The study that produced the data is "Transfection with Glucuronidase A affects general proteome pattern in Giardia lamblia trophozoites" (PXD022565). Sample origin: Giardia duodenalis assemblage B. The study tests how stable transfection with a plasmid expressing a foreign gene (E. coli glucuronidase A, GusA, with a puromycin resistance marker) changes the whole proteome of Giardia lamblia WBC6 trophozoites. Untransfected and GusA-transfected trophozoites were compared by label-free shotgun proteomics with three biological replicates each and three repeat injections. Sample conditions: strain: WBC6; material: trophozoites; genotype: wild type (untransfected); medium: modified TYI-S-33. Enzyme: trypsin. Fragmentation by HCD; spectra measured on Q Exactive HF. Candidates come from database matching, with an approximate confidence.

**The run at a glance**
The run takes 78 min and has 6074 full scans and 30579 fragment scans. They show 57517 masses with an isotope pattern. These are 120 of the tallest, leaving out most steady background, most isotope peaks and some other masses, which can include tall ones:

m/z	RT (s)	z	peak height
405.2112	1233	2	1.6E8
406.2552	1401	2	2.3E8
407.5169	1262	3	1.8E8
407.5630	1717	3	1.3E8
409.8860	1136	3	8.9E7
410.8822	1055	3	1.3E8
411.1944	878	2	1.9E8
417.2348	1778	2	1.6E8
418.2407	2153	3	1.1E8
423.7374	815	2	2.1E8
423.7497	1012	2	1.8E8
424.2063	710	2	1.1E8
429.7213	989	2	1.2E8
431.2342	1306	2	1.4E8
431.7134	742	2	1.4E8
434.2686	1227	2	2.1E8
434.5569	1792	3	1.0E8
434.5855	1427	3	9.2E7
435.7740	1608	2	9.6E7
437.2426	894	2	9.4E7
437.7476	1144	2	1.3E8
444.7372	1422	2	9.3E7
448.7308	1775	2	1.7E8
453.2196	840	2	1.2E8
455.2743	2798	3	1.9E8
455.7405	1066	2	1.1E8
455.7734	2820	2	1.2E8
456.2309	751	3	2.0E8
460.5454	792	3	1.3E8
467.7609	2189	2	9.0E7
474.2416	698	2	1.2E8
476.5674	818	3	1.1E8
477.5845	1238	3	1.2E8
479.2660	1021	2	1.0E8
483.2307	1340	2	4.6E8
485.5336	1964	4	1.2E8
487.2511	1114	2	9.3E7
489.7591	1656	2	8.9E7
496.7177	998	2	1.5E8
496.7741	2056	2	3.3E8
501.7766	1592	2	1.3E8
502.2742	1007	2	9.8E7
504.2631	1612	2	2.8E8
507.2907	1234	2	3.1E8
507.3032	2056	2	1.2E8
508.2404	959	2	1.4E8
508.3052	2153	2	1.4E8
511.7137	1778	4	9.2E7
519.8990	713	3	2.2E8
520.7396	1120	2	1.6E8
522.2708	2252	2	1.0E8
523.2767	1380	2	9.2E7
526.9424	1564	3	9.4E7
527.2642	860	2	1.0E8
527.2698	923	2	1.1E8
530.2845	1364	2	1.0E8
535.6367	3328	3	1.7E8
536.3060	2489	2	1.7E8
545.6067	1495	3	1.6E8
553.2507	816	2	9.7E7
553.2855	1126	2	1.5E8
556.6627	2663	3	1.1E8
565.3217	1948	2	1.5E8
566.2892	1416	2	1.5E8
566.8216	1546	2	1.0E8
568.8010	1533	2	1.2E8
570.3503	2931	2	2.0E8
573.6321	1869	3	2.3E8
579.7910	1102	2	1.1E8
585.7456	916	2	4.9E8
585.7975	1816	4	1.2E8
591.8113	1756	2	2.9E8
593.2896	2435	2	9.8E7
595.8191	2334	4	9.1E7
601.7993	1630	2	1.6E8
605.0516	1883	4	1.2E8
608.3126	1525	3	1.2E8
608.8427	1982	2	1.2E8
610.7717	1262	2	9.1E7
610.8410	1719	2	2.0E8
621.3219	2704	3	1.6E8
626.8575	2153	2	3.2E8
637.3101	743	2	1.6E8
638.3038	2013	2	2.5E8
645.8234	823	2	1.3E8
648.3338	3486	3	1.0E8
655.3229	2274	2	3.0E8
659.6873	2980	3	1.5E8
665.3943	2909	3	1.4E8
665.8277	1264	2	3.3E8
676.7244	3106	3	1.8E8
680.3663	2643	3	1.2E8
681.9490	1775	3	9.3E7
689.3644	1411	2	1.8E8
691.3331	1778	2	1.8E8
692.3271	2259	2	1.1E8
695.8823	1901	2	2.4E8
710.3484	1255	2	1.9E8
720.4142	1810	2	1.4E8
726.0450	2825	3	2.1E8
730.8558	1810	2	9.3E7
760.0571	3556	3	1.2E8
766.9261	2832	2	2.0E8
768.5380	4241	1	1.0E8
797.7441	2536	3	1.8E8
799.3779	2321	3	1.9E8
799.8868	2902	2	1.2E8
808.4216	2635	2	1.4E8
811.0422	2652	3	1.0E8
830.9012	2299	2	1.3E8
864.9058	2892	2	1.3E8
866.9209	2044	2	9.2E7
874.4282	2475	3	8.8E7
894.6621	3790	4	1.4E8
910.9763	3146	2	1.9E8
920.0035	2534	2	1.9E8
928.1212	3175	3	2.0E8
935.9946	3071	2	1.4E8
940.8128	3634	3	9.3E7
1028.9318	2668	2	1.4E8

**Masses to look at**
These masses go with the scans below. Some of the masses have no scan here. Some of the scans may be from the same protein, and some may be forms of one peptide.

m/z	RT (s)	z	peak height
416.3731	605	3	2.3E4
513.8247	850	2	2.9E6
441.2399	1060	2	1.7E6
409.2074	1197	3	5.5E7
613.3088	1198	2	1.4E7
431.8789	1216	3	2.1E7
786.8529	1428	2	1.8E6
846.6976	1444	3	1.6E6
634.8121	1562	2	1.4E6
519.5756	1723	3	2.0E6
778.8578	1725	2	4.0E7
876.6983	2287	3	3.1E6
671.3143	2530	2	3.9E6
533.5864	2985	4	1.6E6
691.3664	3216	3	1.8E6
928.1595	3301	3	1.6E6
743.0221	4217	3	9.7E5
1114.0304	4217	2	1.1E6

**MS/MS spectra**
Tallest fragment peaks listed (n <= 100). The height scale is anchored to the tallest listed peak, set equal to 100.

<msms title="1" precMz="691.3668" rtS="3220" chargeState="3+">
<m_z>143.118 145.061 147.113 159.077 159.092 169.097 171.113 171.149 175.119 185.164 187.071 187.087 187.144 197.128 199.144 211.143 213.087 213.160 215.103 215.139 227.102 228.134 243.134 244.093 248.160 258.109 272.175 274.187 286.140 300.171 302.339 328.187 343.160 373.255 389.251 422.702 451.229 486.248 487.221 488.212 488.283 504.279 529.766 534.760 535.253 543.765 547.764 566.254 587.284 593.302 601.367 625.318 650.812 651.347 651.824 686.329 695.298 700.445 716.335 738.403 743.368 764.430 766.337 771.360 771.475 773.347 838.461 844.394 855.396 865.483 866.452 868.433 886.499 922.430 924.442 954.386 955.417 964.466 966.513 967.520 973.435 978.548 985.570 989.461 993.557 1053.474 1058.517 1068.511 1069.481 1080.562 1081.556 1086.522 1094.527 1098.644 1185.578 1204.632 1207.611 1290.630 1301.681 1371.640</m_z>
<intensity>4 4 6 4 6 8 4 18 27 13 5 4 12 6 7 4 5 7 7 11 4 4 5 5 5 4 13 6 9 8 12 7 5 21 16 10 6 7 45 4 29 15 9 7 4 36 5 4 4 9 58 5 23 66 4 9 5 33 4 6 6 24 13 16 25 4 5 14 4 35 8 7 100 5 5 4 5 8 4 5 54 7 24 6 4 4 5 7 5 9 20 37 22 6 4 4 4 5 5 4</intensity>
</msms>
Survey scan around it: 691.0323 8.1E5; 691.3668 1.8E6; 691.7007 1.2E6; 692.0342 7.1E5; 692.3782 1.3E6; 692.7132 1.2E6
Fragment assignments: 175.119 -> y1, 389.251 -> y3, 504.279 -> y4, 651.347 -> y5, 764.430 -> y6, 865.483 -> y7, 145.061 -> b2, 868.433 -> b9, 1094.527 -> b11, 547.764 -> b11^2, 1207.611 -> b12
Matches:
* SGGTFLHAPPEITLFDTLR - firm, 99%

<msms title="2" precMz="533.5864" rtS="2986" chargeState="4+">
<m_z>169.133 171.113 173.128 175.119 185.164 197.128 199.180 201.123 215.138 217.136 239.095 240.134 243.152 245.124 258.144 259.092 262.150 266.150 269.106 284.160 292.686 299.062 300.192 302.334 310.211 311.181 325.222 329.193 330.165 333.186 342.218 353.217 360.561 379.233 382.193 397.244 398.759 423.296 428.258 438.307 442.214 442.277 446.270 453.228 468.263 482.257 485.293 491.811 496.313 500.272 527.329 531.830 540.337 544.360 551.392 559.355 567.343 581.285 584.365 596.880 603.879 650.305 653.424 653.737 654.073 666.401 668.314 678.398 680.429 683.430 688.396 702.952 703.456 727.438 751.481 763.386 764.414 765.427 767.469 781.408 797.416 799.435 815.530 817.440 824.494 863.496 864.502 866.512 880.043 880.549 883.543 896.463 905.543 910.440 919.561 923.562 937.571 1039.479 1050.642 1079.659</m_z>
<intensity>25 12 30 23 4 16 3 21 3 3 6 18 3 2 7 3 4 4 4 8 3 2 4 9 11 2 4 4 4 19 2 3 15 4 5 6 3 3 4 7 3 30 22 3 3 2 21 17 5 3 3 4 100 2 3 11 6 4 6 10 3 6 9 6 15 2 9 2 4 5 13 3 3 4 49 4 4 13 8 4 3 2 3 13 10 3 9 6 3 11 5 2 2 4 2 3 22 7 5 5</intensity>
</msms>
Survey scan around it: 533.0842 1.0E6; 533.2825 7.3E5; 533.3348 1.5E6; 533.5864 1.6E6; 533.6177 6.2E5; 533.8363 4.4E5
Fragment assignments: 175.119 -> y1, 485.293 -> y4, 243.152 -> y4^2, 584.365 -> y5, 292.686 -> y5^2, 683.430 -> y6, 342.218 -> y6^2, 398.759 -> y7^2, 883.543 -> y8, 442.277 -> y8^2, 491.811 -> y9^2, 1079.659 -> y10, 540.337 -> y10^2, 360.561 -> y10^3, 596.880 -> y11^2, 653.424 -> y12^2, 702.952 -> y13^2, 751.481 -> y14^2, 815.530 -> y15^2, 880.043 -> y16^2, 653.737 -> y18^3, 171.113 -> b2, 258.144 -> b3, 500.272 -> b5, 824.494 -> b8, 937.571 -> b9, 1050.642 -> b10, 468.263 -> y4-NH3, 567.343 -> y5-NH3, 666.401 -> y6-NH3, 866.512 -> y8-NH3, 531.830 -> y10-NH3^2, 240.134 -> b3-H2O, 353.217 -> b4-H2O, 482.257 -> b5-H2O, 919.561 -> b9-H2O, 169.133 -> internal-PV-CO, 173.128 -> internal-IS-CO, 197.128 -> internal-PV, 201.123 -> internal-IS, 266.150 -> internal-PVS-H2O, 284.160 -> internal-PVS, 300.192 -> internal-VSL, 310.211 -> internal-PVL, 311.181 -> internal-PGR, 325.222 -> internal-KPV, 330.165 -> internal-SLE, 397.244 -> internal-LPVS, 423.296 -> internal-PVLL, 438.307 -> internal-KPVL, 496.313 -> internal-PVSLV, 654.073 -> y18^3+i, 703.456 -> y13^2+i, 880.549 -> y16^2+i
Matches:
* GISLEKPVLLPVSLVVPGRR picked at isotope +2 - firm, 99%

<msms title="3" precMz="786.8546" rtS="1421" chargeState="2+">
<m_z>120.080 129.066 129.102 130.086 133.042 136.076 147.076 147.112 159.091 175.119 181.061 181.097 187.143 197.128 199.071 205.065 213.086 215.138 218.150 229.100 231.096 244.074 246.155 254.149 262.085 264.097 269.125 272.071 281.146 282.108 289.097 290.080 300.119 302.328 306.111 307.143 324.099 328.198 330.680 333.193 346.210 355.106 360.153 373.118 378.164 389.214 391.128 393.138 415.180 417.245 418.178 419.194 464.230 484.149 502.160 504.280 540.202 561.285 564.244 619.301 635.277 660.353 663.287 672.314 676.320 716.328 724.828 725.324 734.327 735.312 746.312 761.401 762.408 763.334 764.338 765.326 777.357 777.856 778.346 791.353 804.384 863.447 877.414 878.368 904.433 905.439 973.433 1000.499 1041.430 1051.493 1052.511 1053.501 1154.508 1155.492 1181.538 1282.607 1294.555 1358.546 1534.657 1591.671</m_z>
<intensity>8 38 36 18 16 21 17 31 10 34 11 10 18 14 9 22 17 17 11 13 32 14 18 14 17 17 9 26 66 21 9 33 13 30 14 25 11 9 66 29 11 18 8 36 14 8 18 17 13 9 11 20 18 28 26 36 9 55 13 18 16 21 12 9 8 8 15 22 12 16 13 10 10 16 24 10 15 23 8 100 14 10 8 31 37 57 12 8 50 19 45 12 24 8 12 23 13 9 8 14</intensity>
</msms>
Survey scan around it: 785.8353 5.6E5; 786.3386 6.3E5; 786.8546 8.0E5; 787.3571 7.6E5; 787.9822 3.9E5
Fragment assignments: 147.112 -> y1, 307.143 -> y2, 564.244 -> y4, 635.277 -> y5, 763.334 -> y6, 878.368 -> y7, 1041.430 -> y8, 1154.508 -> y9, 215.138 -> b2, 419.194 -> b4, 129.102 -> y1-H2O, 130.086 -> y1-NH3, 418.178 -> y3-NH3, 746.312 -> y6-NH3, 197.128 -> b2-H2O, 254.149 -> b3-H2O, 187.143 -> a2, 777.856 -> p-H2O^2, 778.346 -> p-NH3^2, 133.042 -> Imm-C(cam), 136.076 -> Imm-Y
Matches:
* ITGM[Oxidation]LYDQAEQC[Carbamidomethyl]K - firm, 99%
Probable second peptide in the scan: EC[Carbamidomethyl]TEFIGDDSAQAK, 2+, precursor 785.84. Ions: 218.150 -> y2, 290.080 -> b2, 346.210 -> y3, 391.128 -> b3, 417.245 -> y4, 619.301 -> y6, 734.327 -> y7, 791.353 -> y8, 904.433 -> y9

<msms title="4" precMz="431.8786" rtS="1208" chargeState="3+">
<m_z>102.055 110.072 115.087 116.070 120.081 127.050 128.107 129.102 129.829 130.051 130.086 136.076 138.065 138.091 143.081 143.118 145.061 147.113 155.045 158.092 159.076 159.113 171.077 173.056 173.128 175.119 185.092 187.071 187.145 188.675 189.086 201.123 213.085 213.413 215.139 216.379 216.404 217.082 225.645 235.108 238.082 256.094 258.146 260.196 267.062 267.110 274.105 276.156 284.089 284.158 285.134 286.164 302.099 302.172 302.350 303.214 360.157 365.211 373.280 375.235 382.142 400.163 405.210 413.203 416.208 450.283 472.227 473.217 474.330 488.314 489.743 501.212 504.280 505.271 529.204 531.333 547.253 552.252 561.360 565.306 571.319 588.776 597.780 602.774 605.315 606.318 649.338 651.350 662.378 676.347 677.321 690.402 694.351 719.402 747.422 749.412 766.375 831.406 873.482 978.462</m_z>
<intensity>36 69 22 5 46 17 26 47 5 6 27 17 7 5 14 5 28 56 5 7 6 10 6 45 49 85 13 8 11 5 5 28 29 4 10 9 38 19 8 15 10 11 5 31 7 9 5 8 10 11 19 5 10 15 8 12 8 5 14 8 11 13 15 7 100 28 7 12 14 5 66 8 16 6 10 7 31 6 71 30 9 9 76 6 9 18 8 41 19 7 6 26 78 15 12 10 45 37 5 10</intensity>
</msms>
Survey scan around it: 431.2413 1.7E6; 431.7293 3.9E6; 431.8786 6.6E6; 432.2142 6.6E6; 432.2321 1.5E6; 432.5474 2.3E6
Fragment assignments: 175.119 -> y1, 303.214 -> y2, 450.283 -> y3, 225.645 -> y3^2, 565.306 -> y4, 694.351 -> y5, 831.406 -> y6, 416.208 -> y6^2, 489.743 -> y7^2, 547.253 -> y8^2, 597.780 -> y9^2, 201.123 -> b2, 158.092 -> y1-NH3, 676.347 -> y5-H2O, 677.321 -> y5-NH3, 588.776 -> y9-H2O^2, 173.128 -> a2, 400.163 -> internal-DFH, 501.212 -> internal-TDFH, 529.204 -> internal-DFHE, 102.055 -> Imm-E, 110.072 -> Imm-H, 120.081 -> Imm-F
Matches:
* VTDFHEDFKR - firm, 99%
Probable second peptide in the scan: DGESTLLK, 2+, precursor 431.73. Ions: 147.113 -> y1, 173.056 -> b2, 260.196 -> y2, 302.099 -> b3, 373.280 -> y3, 474.330 -> y4, 561.360 -> y5, 690.402 -> y6, 747.422 -> y7

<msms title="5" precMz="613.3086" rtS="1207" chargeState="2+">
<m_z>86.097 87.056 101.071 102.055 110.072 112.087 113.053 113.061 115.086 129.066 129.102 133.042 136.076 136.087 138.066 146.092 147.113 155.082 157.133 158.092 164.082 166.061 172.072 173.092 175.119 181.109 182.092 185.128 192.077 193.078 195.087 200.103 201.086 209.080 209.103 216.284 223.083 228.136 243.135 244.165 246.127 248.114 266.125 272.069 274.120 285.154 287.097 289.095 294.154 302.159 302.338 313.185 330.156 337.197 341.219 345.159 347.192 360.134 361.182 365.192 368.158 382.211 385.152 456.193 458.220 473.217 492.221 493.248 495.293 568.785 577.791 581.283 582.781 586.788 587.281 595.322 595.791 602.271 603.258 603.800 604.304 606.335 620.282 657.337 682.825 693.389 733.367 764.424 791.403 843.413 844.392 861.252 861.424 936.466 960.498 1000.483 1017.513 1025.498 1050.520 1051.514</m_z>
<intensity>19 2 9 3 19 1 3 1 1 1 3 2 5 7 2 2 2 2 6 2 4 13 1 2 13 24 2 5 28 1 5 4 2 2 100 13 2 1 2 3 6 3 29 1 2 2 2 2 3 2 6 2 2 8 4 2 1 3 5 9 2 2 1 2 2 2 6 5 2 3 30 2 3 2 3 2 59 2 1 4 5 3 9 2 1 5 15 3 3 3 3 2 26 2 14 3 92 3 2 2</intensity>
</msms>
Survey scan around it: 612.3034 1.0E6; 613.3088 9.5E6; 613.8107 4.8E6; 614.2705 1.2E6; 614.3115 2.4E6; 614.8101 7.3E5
Fragment assignments: 175.119 -> y1, 361.182 -> y3, 492.221 -> y4, 620.282 -> y5, 733.367 -> y6, 861.424 -> y7, 960.498 -> y8, 1017.513 -> y9, 577.791 -> y10^2, 209.103 -> b2, 266.125 -> b3, 365.192 -> b4, 493.248 -> b5, 606.335 -> b6, 158.092 -> y1-NH3, 602.271 -> y5-H2O, 603.258 -> y5-NH3, 843.413 -> y7-H2O, 844.392 -> y7-NH3, 1000.483 -> y9-NH3, 568.785 -> y10-H2O^2, 248.114 -> b3-H2O, 181.109 -> a2, 337.197 -> a4, 604.304 -> p-H2O^2, 195.087 -> internal-HG, 228.136 -> internal-VQ, 285.154 -> internal-GVQ, 294.154 -> internal-HGV, 341.219 -> internal-VQL, 86.097 -> Imm-L/I, 101.071 -> Imm-Q, 102.055 -> Imm-E, 110.072 -> Imm-H, 112.087 -> Imm-R-NH3
Matches:
* AHGVQLQMGER - firm, 99%

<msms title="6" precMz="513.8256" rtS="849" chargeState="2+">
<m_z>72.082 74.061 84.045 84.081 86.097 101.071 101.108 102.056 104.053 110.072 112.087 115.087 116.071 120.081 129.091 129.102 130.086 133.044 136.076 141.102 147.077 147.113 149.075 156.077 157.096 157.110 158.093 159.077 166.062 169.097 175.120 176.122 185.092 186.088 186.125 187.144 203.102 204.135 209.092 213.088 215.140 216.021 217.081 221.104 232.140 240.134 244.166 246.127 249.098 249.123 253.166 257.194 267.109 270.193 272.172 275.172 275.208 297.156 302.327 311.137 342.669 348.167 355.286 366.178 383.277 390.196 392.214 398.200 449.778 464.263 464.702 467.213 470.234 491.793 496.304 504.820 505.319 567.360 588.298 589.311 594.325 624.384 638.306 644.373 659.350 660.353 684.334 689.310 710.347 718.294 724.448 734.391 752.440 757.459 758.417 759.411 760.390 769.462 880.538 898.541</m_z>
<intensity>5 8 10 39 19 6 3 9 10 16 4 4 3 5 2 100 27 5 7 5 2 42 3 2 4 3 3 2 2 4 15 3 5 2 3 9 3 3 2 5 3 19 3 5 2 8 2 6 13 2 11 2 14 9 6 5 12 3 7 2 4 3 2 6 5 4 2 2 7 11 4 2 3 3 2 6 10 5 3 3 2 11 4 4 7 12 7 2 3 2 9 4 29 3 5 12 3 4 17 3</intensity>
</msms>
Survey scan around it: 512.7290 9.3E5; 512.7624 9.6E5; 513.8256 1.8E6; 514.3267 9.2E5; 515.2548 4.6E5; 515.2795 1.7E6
Fragment assignments: 147.113 -> y1, 275.208 -> y2, 644.373 -> y6, 757.459 -> y7, 270.193 -> b2, 383.277 -> b3, 567.360 -> b5, 624.384 -> b6, 752.440 -> b7, 880.538 -> b8, 129.102 -> y1-H2O, 130.086 -> y1-NH3, 253.166 -> b2-NH3, 355.286 -> a3, 724.448 -> a7, 504.820 -> p-H2O^2, 84.045 -> Imm-Q-NH3, 84.081 -> Imm-K-NH3, 86.097 -> Imm-L/I, 101.071 -> Imm-Q, 101.108 -> Imm-K, 112.087 -> Imm-R-NH3
Matches:
* IRLPSGQKK - firm, 99%

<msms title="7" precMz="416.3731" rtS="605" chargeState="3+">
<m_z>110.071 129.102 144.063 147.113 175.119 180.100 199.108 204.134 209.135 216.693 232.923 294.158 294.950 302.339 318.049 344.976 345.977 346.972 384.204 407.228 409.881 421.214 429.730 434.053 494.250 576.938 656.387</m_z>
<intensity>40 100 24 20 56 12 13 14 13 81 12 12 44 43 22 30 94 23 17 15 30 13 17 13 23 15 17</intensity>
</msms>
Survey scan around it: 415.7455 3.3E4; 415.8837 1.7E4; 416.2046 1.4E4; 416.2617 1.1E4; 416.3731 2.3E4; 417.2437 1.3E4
Fragment assignments: none made
Matches: no confident match

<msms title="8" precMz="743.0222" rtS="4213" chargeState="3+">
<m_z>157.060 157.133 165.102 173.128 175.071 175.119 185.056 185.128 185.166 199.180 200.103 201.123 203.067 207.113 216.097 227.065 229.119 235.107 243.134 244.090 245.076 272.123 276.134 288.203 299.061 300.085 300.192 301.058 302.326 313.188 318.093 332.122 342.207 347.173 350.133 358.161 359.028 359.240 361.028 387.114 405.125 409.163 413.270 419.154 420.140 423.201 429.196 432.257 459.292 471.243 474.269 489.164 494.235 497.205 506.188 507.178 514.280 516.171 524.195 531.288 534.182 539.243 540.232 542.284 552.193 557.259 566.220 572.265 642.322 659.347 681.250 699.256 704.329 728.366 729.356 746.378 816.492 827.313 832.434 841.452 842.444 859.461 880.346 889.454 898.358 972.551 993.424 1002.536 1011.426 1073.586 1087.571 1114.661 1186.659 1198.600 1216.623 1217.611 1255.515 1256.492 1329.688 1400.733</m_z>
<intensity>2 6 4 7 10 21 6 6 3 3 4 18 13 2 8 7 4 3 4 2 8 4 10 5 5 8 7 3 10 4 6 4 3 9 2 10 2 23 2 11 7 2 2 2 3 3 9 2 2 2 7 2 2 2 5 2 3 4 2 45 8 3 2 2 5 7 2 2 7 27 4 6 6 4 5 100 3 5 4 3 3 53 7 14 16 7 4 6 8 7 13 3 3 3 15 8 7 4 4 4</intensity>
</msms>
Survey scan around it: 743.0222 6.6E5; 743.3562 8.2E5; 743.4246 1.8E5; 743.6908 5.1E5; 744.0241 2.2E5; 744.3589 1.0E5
Fragment assignments: 175.119 -> y1, 288.203 -> y2, 359.240 -> y3, 474.269 -> y4, 531.288 -> y5, 659.347 -> y6, 746.378 -> y7, 859.461 -> y8, 972.551 -> y9, 1087.571 -> y10, 1216.623 -> y11, 1329.688 -> y12, 1400.733 -> y13, 203.067 -> b2, 318.093 -> b3, 405.125 -> b4, 552.193 -> b5, 699.256 -> b6, 827.313 -> b7, 898.358 -> b8, 1255.515 -> b11, 642.322 -> y6-NH3, 728.366 -> y7-H2O, 729.356 -> y7-NH3, 841.452 -> y8-H2O, 842.444 -> y8-NH3, 1198.600 -> y11-H2O, 185.056 -> b2-H2O, 300.085 -> b3-H2O, 387.114 -> b4-H2O, 534.182 -> b5-H2O, 681.250 -> b6-H2O, 880.346 -> b8-H2O, 993.424 -> b9-H2O, 175.071 -> a2, 524.195 -> a5, 157.133 -> internal-AI-CO, 185.128 -> internal-AI, 200.103 -> internal-QA, 207.113 -> internal-SF-CO, 216.097 -> internal-SQ, 227.065 -> internal-ED-H2O, 229.119 -> internal-DI, 235.107 -> internal-SF, 243.134 -> internal-IE, 244.090 -> internal-GDA, 245.076 -> internal-ED, 276.134 -> internal-FQ, 313.188 -> internal-QAI, 332.122 -> internal-DSF-H2O, 347.173 -> internal-FQA, 350.133 -> internal-DSF, 358.161 -> internal-IED, 423.201 -> internal-FFQ, 429.196 -> internal-AIED, 471.243 -> internal-IEDI, 497.205 -> internal-DSFF
Matches:
* DSDSFFQAIEDILSQGDAIR - firm, 99%
Probable second peptide in the scan: TVVIALGGNAMLQAK, 2+, precursor 743.43. Ions: 201.123 -> b2, 300.192 -> b3, 459.292 -> y4, 832.434 -> y8, 889.454 -> y9, 1002.536 -> y10, 1186.659 -> y12

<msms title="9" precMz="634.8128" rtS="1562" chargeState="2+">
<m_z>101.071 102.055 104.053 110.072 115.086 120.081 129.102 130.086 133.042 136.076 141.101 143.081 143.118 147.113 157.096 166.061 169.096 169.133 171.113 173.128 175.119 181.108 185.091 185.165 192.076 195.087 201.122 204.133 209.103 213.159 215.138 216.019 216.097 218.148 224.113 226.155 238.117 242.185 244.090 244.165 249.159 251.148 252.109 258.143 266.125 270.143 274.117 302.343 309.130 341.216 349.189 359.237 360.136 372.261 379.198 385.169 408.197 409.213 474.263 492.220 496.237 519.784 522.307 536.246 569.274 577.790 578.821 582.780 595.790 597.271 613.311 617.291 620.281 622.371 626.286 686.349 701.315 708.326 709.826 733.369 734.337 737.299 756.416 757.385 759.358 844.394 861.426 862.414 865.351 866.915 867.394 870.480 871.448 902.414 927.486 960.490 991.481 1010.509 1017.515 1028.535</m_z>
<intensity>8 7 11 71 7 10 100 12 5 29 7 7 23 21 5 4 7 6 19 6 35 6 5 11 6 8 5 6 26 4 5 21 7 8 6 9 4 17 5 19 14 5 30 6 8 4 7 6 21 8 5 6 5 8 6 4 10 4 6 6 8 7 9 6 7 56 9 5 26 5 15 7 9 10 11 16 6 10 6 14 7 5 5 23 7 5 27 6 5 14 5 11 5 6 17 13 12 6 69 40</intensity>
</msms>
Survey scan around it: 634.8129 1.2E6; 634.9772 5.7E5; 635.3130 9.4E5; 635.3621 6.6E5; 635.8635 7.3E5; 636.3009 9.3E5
Compared with scan 5, this peptide measures about 43.01 Da heavier. Shared peaks include scan 5's y1, y4, y5, y6, y7, y8, y9 and y10^2. Moved by the same mass: scan 5's b2 to 252.109, b3 to 309.130, b4 to 408.197.
Fragment assignments: 175.119 -> y1, 492.220 -> y4, 620.281 -> y5, 733.369 -> y6, 861.426 -> y7, 960.490 -> y8, 1017.515 -> y9, 577.790 -> y10^2, 252.109 -> b2, 309.130 -> b3, 408.197 -> b4, 844.394 -> y7-NH3, 569.274 -> y10-NH3^2, 224.113 -> a2, 341.216 -> internal-VQL, 101.071 -> Imm-Q, 102.055 -> Imm-E, 104.053 -> Imm-M, 110.072 -> Imm-H
Matches:
* [Carbamyl]-AHGVQLQMGER - good, 90%

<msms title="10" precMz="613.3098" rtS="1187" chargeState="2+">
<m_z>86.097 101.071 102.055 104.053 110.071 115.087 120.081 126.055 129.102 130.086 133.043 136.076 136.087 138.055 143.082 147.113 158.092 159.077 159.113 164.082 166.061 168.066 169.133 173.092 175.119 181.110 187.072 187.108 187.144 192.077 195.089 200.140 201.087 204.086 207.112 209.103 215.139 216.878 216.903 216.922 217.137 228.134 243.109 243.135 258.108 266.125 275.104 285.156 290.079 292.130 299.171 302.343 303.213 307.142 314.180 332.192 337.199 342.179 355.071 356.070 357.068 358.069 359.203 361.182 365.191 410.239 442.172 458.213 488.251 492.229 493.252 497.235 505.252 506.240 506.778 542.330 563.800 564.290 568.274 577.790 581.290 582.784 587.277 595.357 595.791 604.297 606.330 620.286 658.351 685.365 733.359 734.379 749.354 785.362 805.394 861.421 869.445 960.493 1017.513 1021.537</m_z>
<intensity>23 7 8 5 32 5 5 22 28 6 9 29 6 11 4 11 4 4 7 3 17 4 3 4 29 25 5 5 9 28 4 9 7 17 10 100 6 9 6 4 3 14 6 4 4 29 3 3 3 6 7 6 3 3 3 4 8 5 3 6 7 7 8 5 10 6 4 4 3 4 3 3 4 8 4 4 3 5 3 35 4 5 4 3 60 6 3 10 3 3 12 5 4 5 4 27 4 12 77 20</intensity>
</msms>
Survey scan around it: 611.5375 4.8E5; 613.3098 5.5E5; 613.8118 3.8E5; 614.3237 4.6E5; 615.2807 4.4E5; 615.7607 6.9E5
Same precursor as scan 5 and at about the same time. Recurring here: scan 5's y3, y4, y5, y6, y7, y8, y9 and y10^2.
Fragment assignments: 175.119 -> y1, 361.182 -> y3, 492.229 -> y4, 620.286 -> y5, 733.359 -> y6, 861.421 -> y7, 960.493 -> y8, 1017.513 -> y9, 577.790 -> y10^2, 209.103 -> b2, 266.125 -> b3, 365.191 -> b4, 493.252 -> b5, 606.330 -> b6, 158.092 -> y1-NH3, 181.110 -> a2, 337.199 -> a4, 604.297 -> p-H2O^2, 159.077 -> internal-GE-CO, 187.072 -> internal-GE, 195.089 -> internal-HG, 200.140 -> internal-VQ-CO, 228.134 -> internal-VQ, 285.156 -> internal-GVQ, 86.097 -> Imm-L/I, 101.071 -> Imm-Q, 102.055 -> Imm-E, 104.053 -> Imm-M, 110.071 -> Imm-H
Matches:
* AHGVQLQMGER - firm, 99%

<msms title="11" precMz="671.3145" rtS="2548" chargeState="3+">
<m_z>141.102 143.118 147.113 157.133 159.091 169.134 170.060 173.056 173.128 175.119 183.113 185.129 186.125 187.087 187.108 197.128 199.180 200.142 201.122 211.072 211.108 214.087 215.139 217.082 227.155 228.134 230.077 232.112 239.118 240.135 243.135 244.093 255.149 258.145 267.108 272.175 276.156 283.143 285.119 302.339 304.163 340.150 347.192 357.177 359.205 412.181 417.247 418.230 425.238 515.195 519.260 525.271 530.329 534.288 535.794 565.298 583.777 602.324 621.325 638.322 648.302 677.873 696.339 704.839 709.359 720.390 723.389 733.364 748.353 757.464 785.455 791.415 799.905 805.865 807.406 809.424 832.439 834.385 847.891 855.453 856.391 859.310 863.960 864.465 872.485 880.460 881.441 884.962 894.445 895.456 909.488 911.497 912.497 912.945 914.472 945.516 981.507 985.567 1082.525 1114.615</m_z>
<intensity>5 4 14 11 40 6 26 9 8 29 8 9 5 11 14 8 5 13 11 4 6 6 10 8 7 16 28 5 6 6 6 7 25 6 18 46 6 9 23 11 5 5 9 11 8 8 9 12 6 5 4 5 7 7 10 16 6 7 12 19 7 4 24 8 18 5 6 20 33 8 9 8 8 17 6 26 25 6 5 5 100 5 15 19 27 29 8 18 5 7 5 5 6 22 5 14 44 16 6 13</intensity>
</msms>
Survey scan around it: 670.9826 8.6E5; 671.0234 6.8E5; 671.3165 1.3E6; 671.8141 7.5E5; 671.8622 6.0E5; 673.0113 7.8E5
Fragment assignments: 175.119 -> y1, 807.406 -> y6, 519.260 -> y8^2, 583.777 -> y9^2, 648.302 -> y10^2, 704.839 -> y11^2, 748.353 -> y12^2, 805.865 -> y13^2, 856.391 -> y14^2, 912.945 -> y15^2, 696.339 -> y11-NH3^2, 847.891 -> y14-NH3^2, 272.175 -> a2, 159.091 -> Imm-W
Matches:
* WITDSLEETEREEFAR picked at isotope +1 - good, 90%

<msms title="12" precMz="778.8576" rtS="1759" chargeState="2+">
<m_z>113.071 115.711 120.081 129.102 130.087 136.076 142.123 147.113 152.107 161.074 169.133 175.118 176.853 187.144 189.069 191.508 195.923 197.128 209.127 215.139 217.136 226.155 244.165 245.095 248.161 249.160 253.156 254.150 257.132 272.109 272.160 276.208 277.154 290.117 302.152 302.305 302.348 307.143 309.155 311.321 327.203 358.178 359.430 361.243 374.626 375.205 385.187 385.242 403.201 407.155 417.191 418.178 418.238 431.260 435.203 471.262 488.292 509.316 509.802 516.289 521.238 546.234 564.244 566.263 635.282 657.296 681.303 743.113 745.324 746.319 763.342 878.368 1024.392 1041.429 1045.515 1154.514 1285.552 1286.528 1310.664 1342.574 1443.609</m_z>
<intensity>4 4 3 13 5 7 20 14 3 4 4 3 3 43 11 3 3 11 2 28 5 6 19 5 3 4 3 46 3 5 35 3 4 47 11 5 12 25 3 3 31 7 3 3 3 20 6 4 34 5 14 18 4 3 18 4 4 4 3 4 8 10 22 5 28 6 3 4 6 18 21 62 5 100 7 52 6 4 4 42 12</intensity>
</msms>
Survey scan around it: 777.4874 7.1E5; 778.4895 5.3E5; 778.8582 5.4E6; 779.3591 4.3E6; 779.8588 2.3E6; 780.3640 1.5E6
Against scan 3, this peptide measures about 15.99 Da lighter. The peaks in common include that scan's y1, y2, y4, y5, y6, y7, y8 and y9. Shifted by that mass: scan 3's b4 to 403.201.
Fragment assignments: 147.113 -> y1, 307.143 -> y2, 435.203 -> y3, 564.244 -> y4, 635.282 -> y5, 763.342 -> y6, 878.368 -> y7, 1041.429 -> y8, 1154.514 -> y9, 1285.552 -> y10, 1342.574 -> y11, 215.139 -> b2, 272.160 -> b3, 403.201 -> b4, 516.289 -> b5, 129.102 -> y1-H2O, 130.087 -> y1-NH3, 290.117 -> y2-NH3, 417.191 -> y3-H2O, 418.178 -> y3-NH3, 546.234 -> y4-H2O, 745.324 -> y6-H2O, 746.319 -> y6-NH3, 197.128 -> b2-H2O, 254.150 -> b3-H2O, 385.187 -> b4-H2O, 187.144 -> a2, 244.165 -> a3, 375.205 -> a4, 488.292 -> a5, 161.074 -> internal-GM-CO, 189.069 -> internal-GM, 249.160 -> internal-LY-CO, 277.154 -> internal-LY, 302.152 -> internal-GML, 407.155 -> internal-YDQ, 136.076 -> Imm-Y
Matches:
* ITGMLYDQAEQC[Carbamidomethyl]K - firm, 99%

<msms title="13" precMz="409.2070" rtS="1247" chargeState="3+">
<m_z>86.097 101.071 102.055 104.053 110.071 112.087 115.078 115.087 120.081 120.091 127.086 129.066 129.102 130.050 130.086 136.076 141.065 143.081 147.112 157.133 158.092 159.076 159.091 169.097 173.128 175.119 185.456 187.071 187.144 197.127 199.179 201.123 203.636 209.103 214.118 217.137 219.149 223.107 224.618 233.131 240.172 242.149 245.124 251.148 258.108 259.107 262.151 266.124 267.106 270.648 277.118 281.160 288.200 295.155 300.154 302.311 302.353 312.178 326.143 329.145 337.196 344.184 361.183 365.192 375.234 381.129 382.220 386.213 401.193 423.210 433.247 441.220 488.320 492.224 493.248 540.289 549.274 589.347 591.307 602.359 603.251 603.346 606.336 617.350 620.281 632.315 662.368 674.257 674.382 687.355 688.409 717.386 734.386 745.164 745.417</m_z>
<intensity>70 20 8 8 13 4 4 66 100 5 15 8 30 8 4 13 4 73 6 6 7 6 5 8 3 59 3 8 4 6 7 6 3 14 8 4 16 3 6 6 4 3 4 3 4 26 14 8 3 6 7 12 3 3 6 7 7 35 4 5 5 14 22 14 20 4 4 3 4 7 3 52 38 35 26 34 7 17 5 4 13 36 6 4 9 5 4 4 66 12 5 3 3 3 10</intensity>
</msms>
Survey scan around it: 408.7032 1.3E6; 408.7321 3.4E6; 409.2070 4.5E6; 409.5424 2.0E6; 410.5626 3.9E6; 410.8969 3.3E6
The same neutral mass as scan 5, in a different charge state. Recurring here: that scan's b3, b4, b5, b6, y1, y3, y4 and y5.
Fragment assignments: 175.119 -> y1, 361.183 -> y3, 492.224 -> y4, 620.281 -> y5, 209.103 -> b2, 266.124 -> b3, 365.192 -> b4, 493.248 -> b5, 606.336 -> b6, 734.386 -> b7, 158.092 -> y1-NH3, 603.251 -> y5-NH3, 295.155 -> b6-NH3^2, 337.196 -> a4, 86.097 -> Imm-L/I, 101.071 -> Imm-Q, 102.055 -> Imm-E, 104.053 -> Imm-M, 110.071 -> Imm-H, 112.087 -> Imm-R-NH3
Matches:
* AHGVQLQMGER - firm, 99%

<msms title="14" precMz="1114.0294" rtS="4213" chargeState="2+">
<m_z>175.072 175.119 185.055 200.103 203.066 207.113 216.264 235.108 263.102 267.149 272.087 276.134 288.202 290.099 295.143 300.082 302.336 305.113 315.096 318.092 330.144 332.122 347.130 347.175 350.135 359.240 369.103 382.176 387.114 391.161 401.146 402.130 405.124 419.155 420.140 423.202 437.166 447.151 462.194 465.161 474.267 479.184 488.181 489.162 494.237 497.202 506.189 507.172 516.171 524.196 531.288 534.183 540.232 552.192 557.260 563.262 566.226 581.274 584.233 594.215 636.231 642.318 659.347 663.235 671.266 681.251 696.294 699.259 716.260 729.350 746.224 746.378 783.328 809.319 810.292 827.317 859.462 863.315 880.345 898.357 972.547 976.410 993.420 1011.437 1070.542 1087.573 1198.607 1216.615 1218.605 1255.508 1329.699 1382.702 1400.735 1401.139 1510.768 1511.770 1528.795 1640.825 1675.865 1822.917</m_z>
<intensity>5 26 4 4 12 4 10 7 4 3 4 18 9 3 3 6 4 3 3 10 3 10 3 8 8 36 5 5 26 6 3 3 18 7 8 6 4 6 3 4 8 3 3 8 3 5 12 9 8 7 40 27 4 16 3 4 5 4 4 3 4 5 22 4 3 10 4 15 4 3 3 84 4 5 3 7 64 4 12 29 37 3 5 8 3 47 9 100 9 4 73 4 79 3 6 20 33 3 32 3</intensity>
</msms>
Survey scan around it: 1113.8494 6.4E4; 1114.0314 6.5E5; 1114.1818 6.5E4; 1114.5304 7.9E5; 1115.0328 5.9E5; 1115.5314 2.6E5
Same neutral mass as scan 8, at another charge and at about the same time. The peaks in common include scan 8's y6, y7, y8, y9, y10, y11, y12 and y13.
Fragment assignments: 175.119 -> y1, 288.202 -> y2, 359.240 -> y3, 474.267 -> y4, 531.288 -> y5, 659.347 -> y6, 746.378 -> y7, 859.462 -> y8, 972.547 -> y9, 1087.573 -> y10, 1216.615 -> y11, 1329.699 -> y12, 1400.735 -> y13, 1528.795 -> y14, 1675.865 -> y15, 1822.917 -> y16, 203.066 -> b2, 318.092 -> b3, 405.124 -> b4, 552.192 -> b5, 699.259 -> b6, 827.317 -> b7, 898.357 -> b8, 1011.437 -> b9, 1255.508 -> b11, 642.318 -> y6-NH3, 729.350 -> y7-NH3, 1070.542 -> y10-NH3, 1198.607 -> y11-H2O, 1511.770 -> y14-NH3, 185.055 -> b2-H2O, 300.082 -> b3-H2O, 387.114 -> b4-H2O, 534.183 -> b5-H2O, 681.251 -> b6-H2O, 810.292 -> b7-NH3, 880.345 -> b8-H2O, 175.072 -> a2, 290.099 -> a3, 524.196 -> a5, 671.266 -> a6, 200.103 -> internal-QA, 207.113 -> internal-SF-CO, 235.108 -> internal-SF, 267.149 -> internal-FF-CO, 276.134 -> internal-FQ, 295.143 -> internal-FF, 332.122 -> internal-DSF-H2O, 350.135 -> internal-DSF, 382.176 -> internal-SFF, 423.202 -> internal-FFQ, 437.166 -> internal-SDSF, 494.237 -> internal-FFQA, 497.202 -> internal-DSFF
Matches:
* DSDSFFQAIEDILSQGDAIR - firm, 99%

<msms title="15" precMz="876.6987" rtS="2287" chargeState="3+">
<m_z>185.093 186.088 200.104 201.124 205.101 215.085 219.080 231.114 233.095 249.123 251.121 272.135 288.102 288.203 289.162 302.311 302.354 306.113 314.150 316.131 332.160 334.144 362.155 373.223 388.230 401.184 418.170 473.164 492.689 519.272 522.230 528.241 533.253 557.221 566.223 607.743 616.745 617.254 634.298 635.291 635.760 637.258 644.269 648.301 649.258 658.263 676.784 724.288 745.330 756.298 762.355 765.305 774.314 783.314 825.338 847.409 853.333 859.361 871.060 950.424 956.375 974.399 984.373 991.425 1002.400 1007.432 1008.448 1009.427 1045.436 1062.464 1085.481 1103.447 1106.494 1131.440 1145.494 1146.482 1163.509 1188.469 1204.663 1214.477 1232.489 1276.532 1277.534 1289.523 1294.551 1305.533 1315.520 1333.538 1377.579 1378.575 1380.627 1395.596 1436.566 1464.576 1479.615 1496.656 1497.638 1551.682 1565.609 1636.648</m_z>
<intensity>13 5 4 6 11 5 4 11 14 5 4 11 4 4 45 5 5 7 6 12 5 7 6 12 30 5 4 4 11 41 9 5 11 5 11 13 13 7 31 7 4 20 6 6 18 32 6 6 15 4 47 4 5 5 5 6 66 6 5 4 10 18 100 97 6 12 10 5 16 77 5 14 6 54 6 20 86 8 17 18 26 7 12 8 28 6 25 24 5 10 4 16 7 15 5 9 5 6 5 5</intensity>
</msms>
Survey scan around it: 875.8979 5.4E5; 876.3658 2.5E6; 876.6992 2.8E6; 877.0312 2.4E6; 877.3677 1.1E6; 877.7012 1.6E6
Fragment assignments: 289.162 -> y2, 388.230 -> y3, 519.272 -> y4, 634.298 -> y5, 762.355 -> y6, 991.425 -> y8, 1062.464 -> y9, 1163.509 -> y10, 1294.551 -> y11, 1395.596 -> y12, 1496.656 -> y13, 522.230 -> b4, 637.258 -> b5, 724.288 -> b6, 853.333 -> b7, 984.373 -> b8, 492.689 -> b8^2, 1131.440 -> b9, 566.223 -> b9^2, 1232.489 -> b10, 616.745 -> b10^2, 1333.538 -> b11, 1464.576 -> b12, 1565.609 -> b13, 783.314 -> b13^2, 1636.648 -> b14, 272.135 -> y2-NH3, 745.330 -> y6-NH3, 974.399 -> y8-NH3, 1045.436 -> y9-NH3, 1145.494 -> y10-H2O, 1146.482 -> y10-NH3, 1276.532 -> y11-H2O, 1277.534 -> y11-NH3, 1377.579 -> y12-H2O, 1378.575 -> y12-NH3, 1479.615 -> y13-NH3, 557.221 -> b9-H2O^2, 1214.477 -> b10-H2O, 607.743 -> b10-H2O^2, 1315.520 -> b11-H2O, 658.263 -> b11-H2O^2, 774.314 -> b13-H2O^2, 825.338 -> a7, 956.375 -> a8, 1103.447 -> a9, 1305.533 -> a11, 186.088 -> internal-AN, 205.101 -> internal-TM-CO, 215.085 -> internal-TM-H2O, 231.114 -> internal-MV, 233.095 -> internal-TM, 249.123 -> internal-FT, 316.131 -> internal-TTM-H2O, 334.144 -> internal-TTM, 473.164 -> internal-NDQD
Matches:
* SRYDDSEMFTTMTANDQDMVNR picked at isotope +1 - firm, 99%

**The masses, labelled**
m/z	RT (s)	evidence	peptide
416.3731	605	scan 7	unknown
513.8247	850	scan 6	IRLPSGQKK
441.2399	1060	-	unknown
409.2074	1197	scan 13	AHGVQLQMGER
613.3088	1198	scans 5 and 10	AHGVQLQMGER
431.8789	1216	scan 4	VTDFHEDFKR
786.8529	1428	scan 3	ITGM[Oxidation]LYDQAEQC[Carbamidomethyl]K
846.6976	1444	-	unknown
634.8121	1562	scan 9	[Carbamyl]-AHGVQLQMGER
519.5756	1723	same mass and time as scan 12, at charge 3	ITGMLYDQAEQC[Carbamidomethyl]K
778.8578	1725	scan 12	ITGMLYDQAEQC[Carbamidomethyl]K
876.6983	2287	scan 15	SRYDDSEMFTTMTANDQDMVNR picked at isotope +1
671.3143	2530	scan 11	WITDSLEETEREEFAR picked at isotope +1
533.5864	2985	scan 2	GISLEKPVLLPVSLVVPGRR picked at isotope +2
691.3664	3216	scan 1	SGGTFLHAPPEITLFDTLR
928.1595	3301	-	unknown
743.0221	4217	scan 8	DSDSFFQAIEDILSQGDAIR
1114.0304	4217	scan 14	DSDSFFQAIEDILSQGDAIR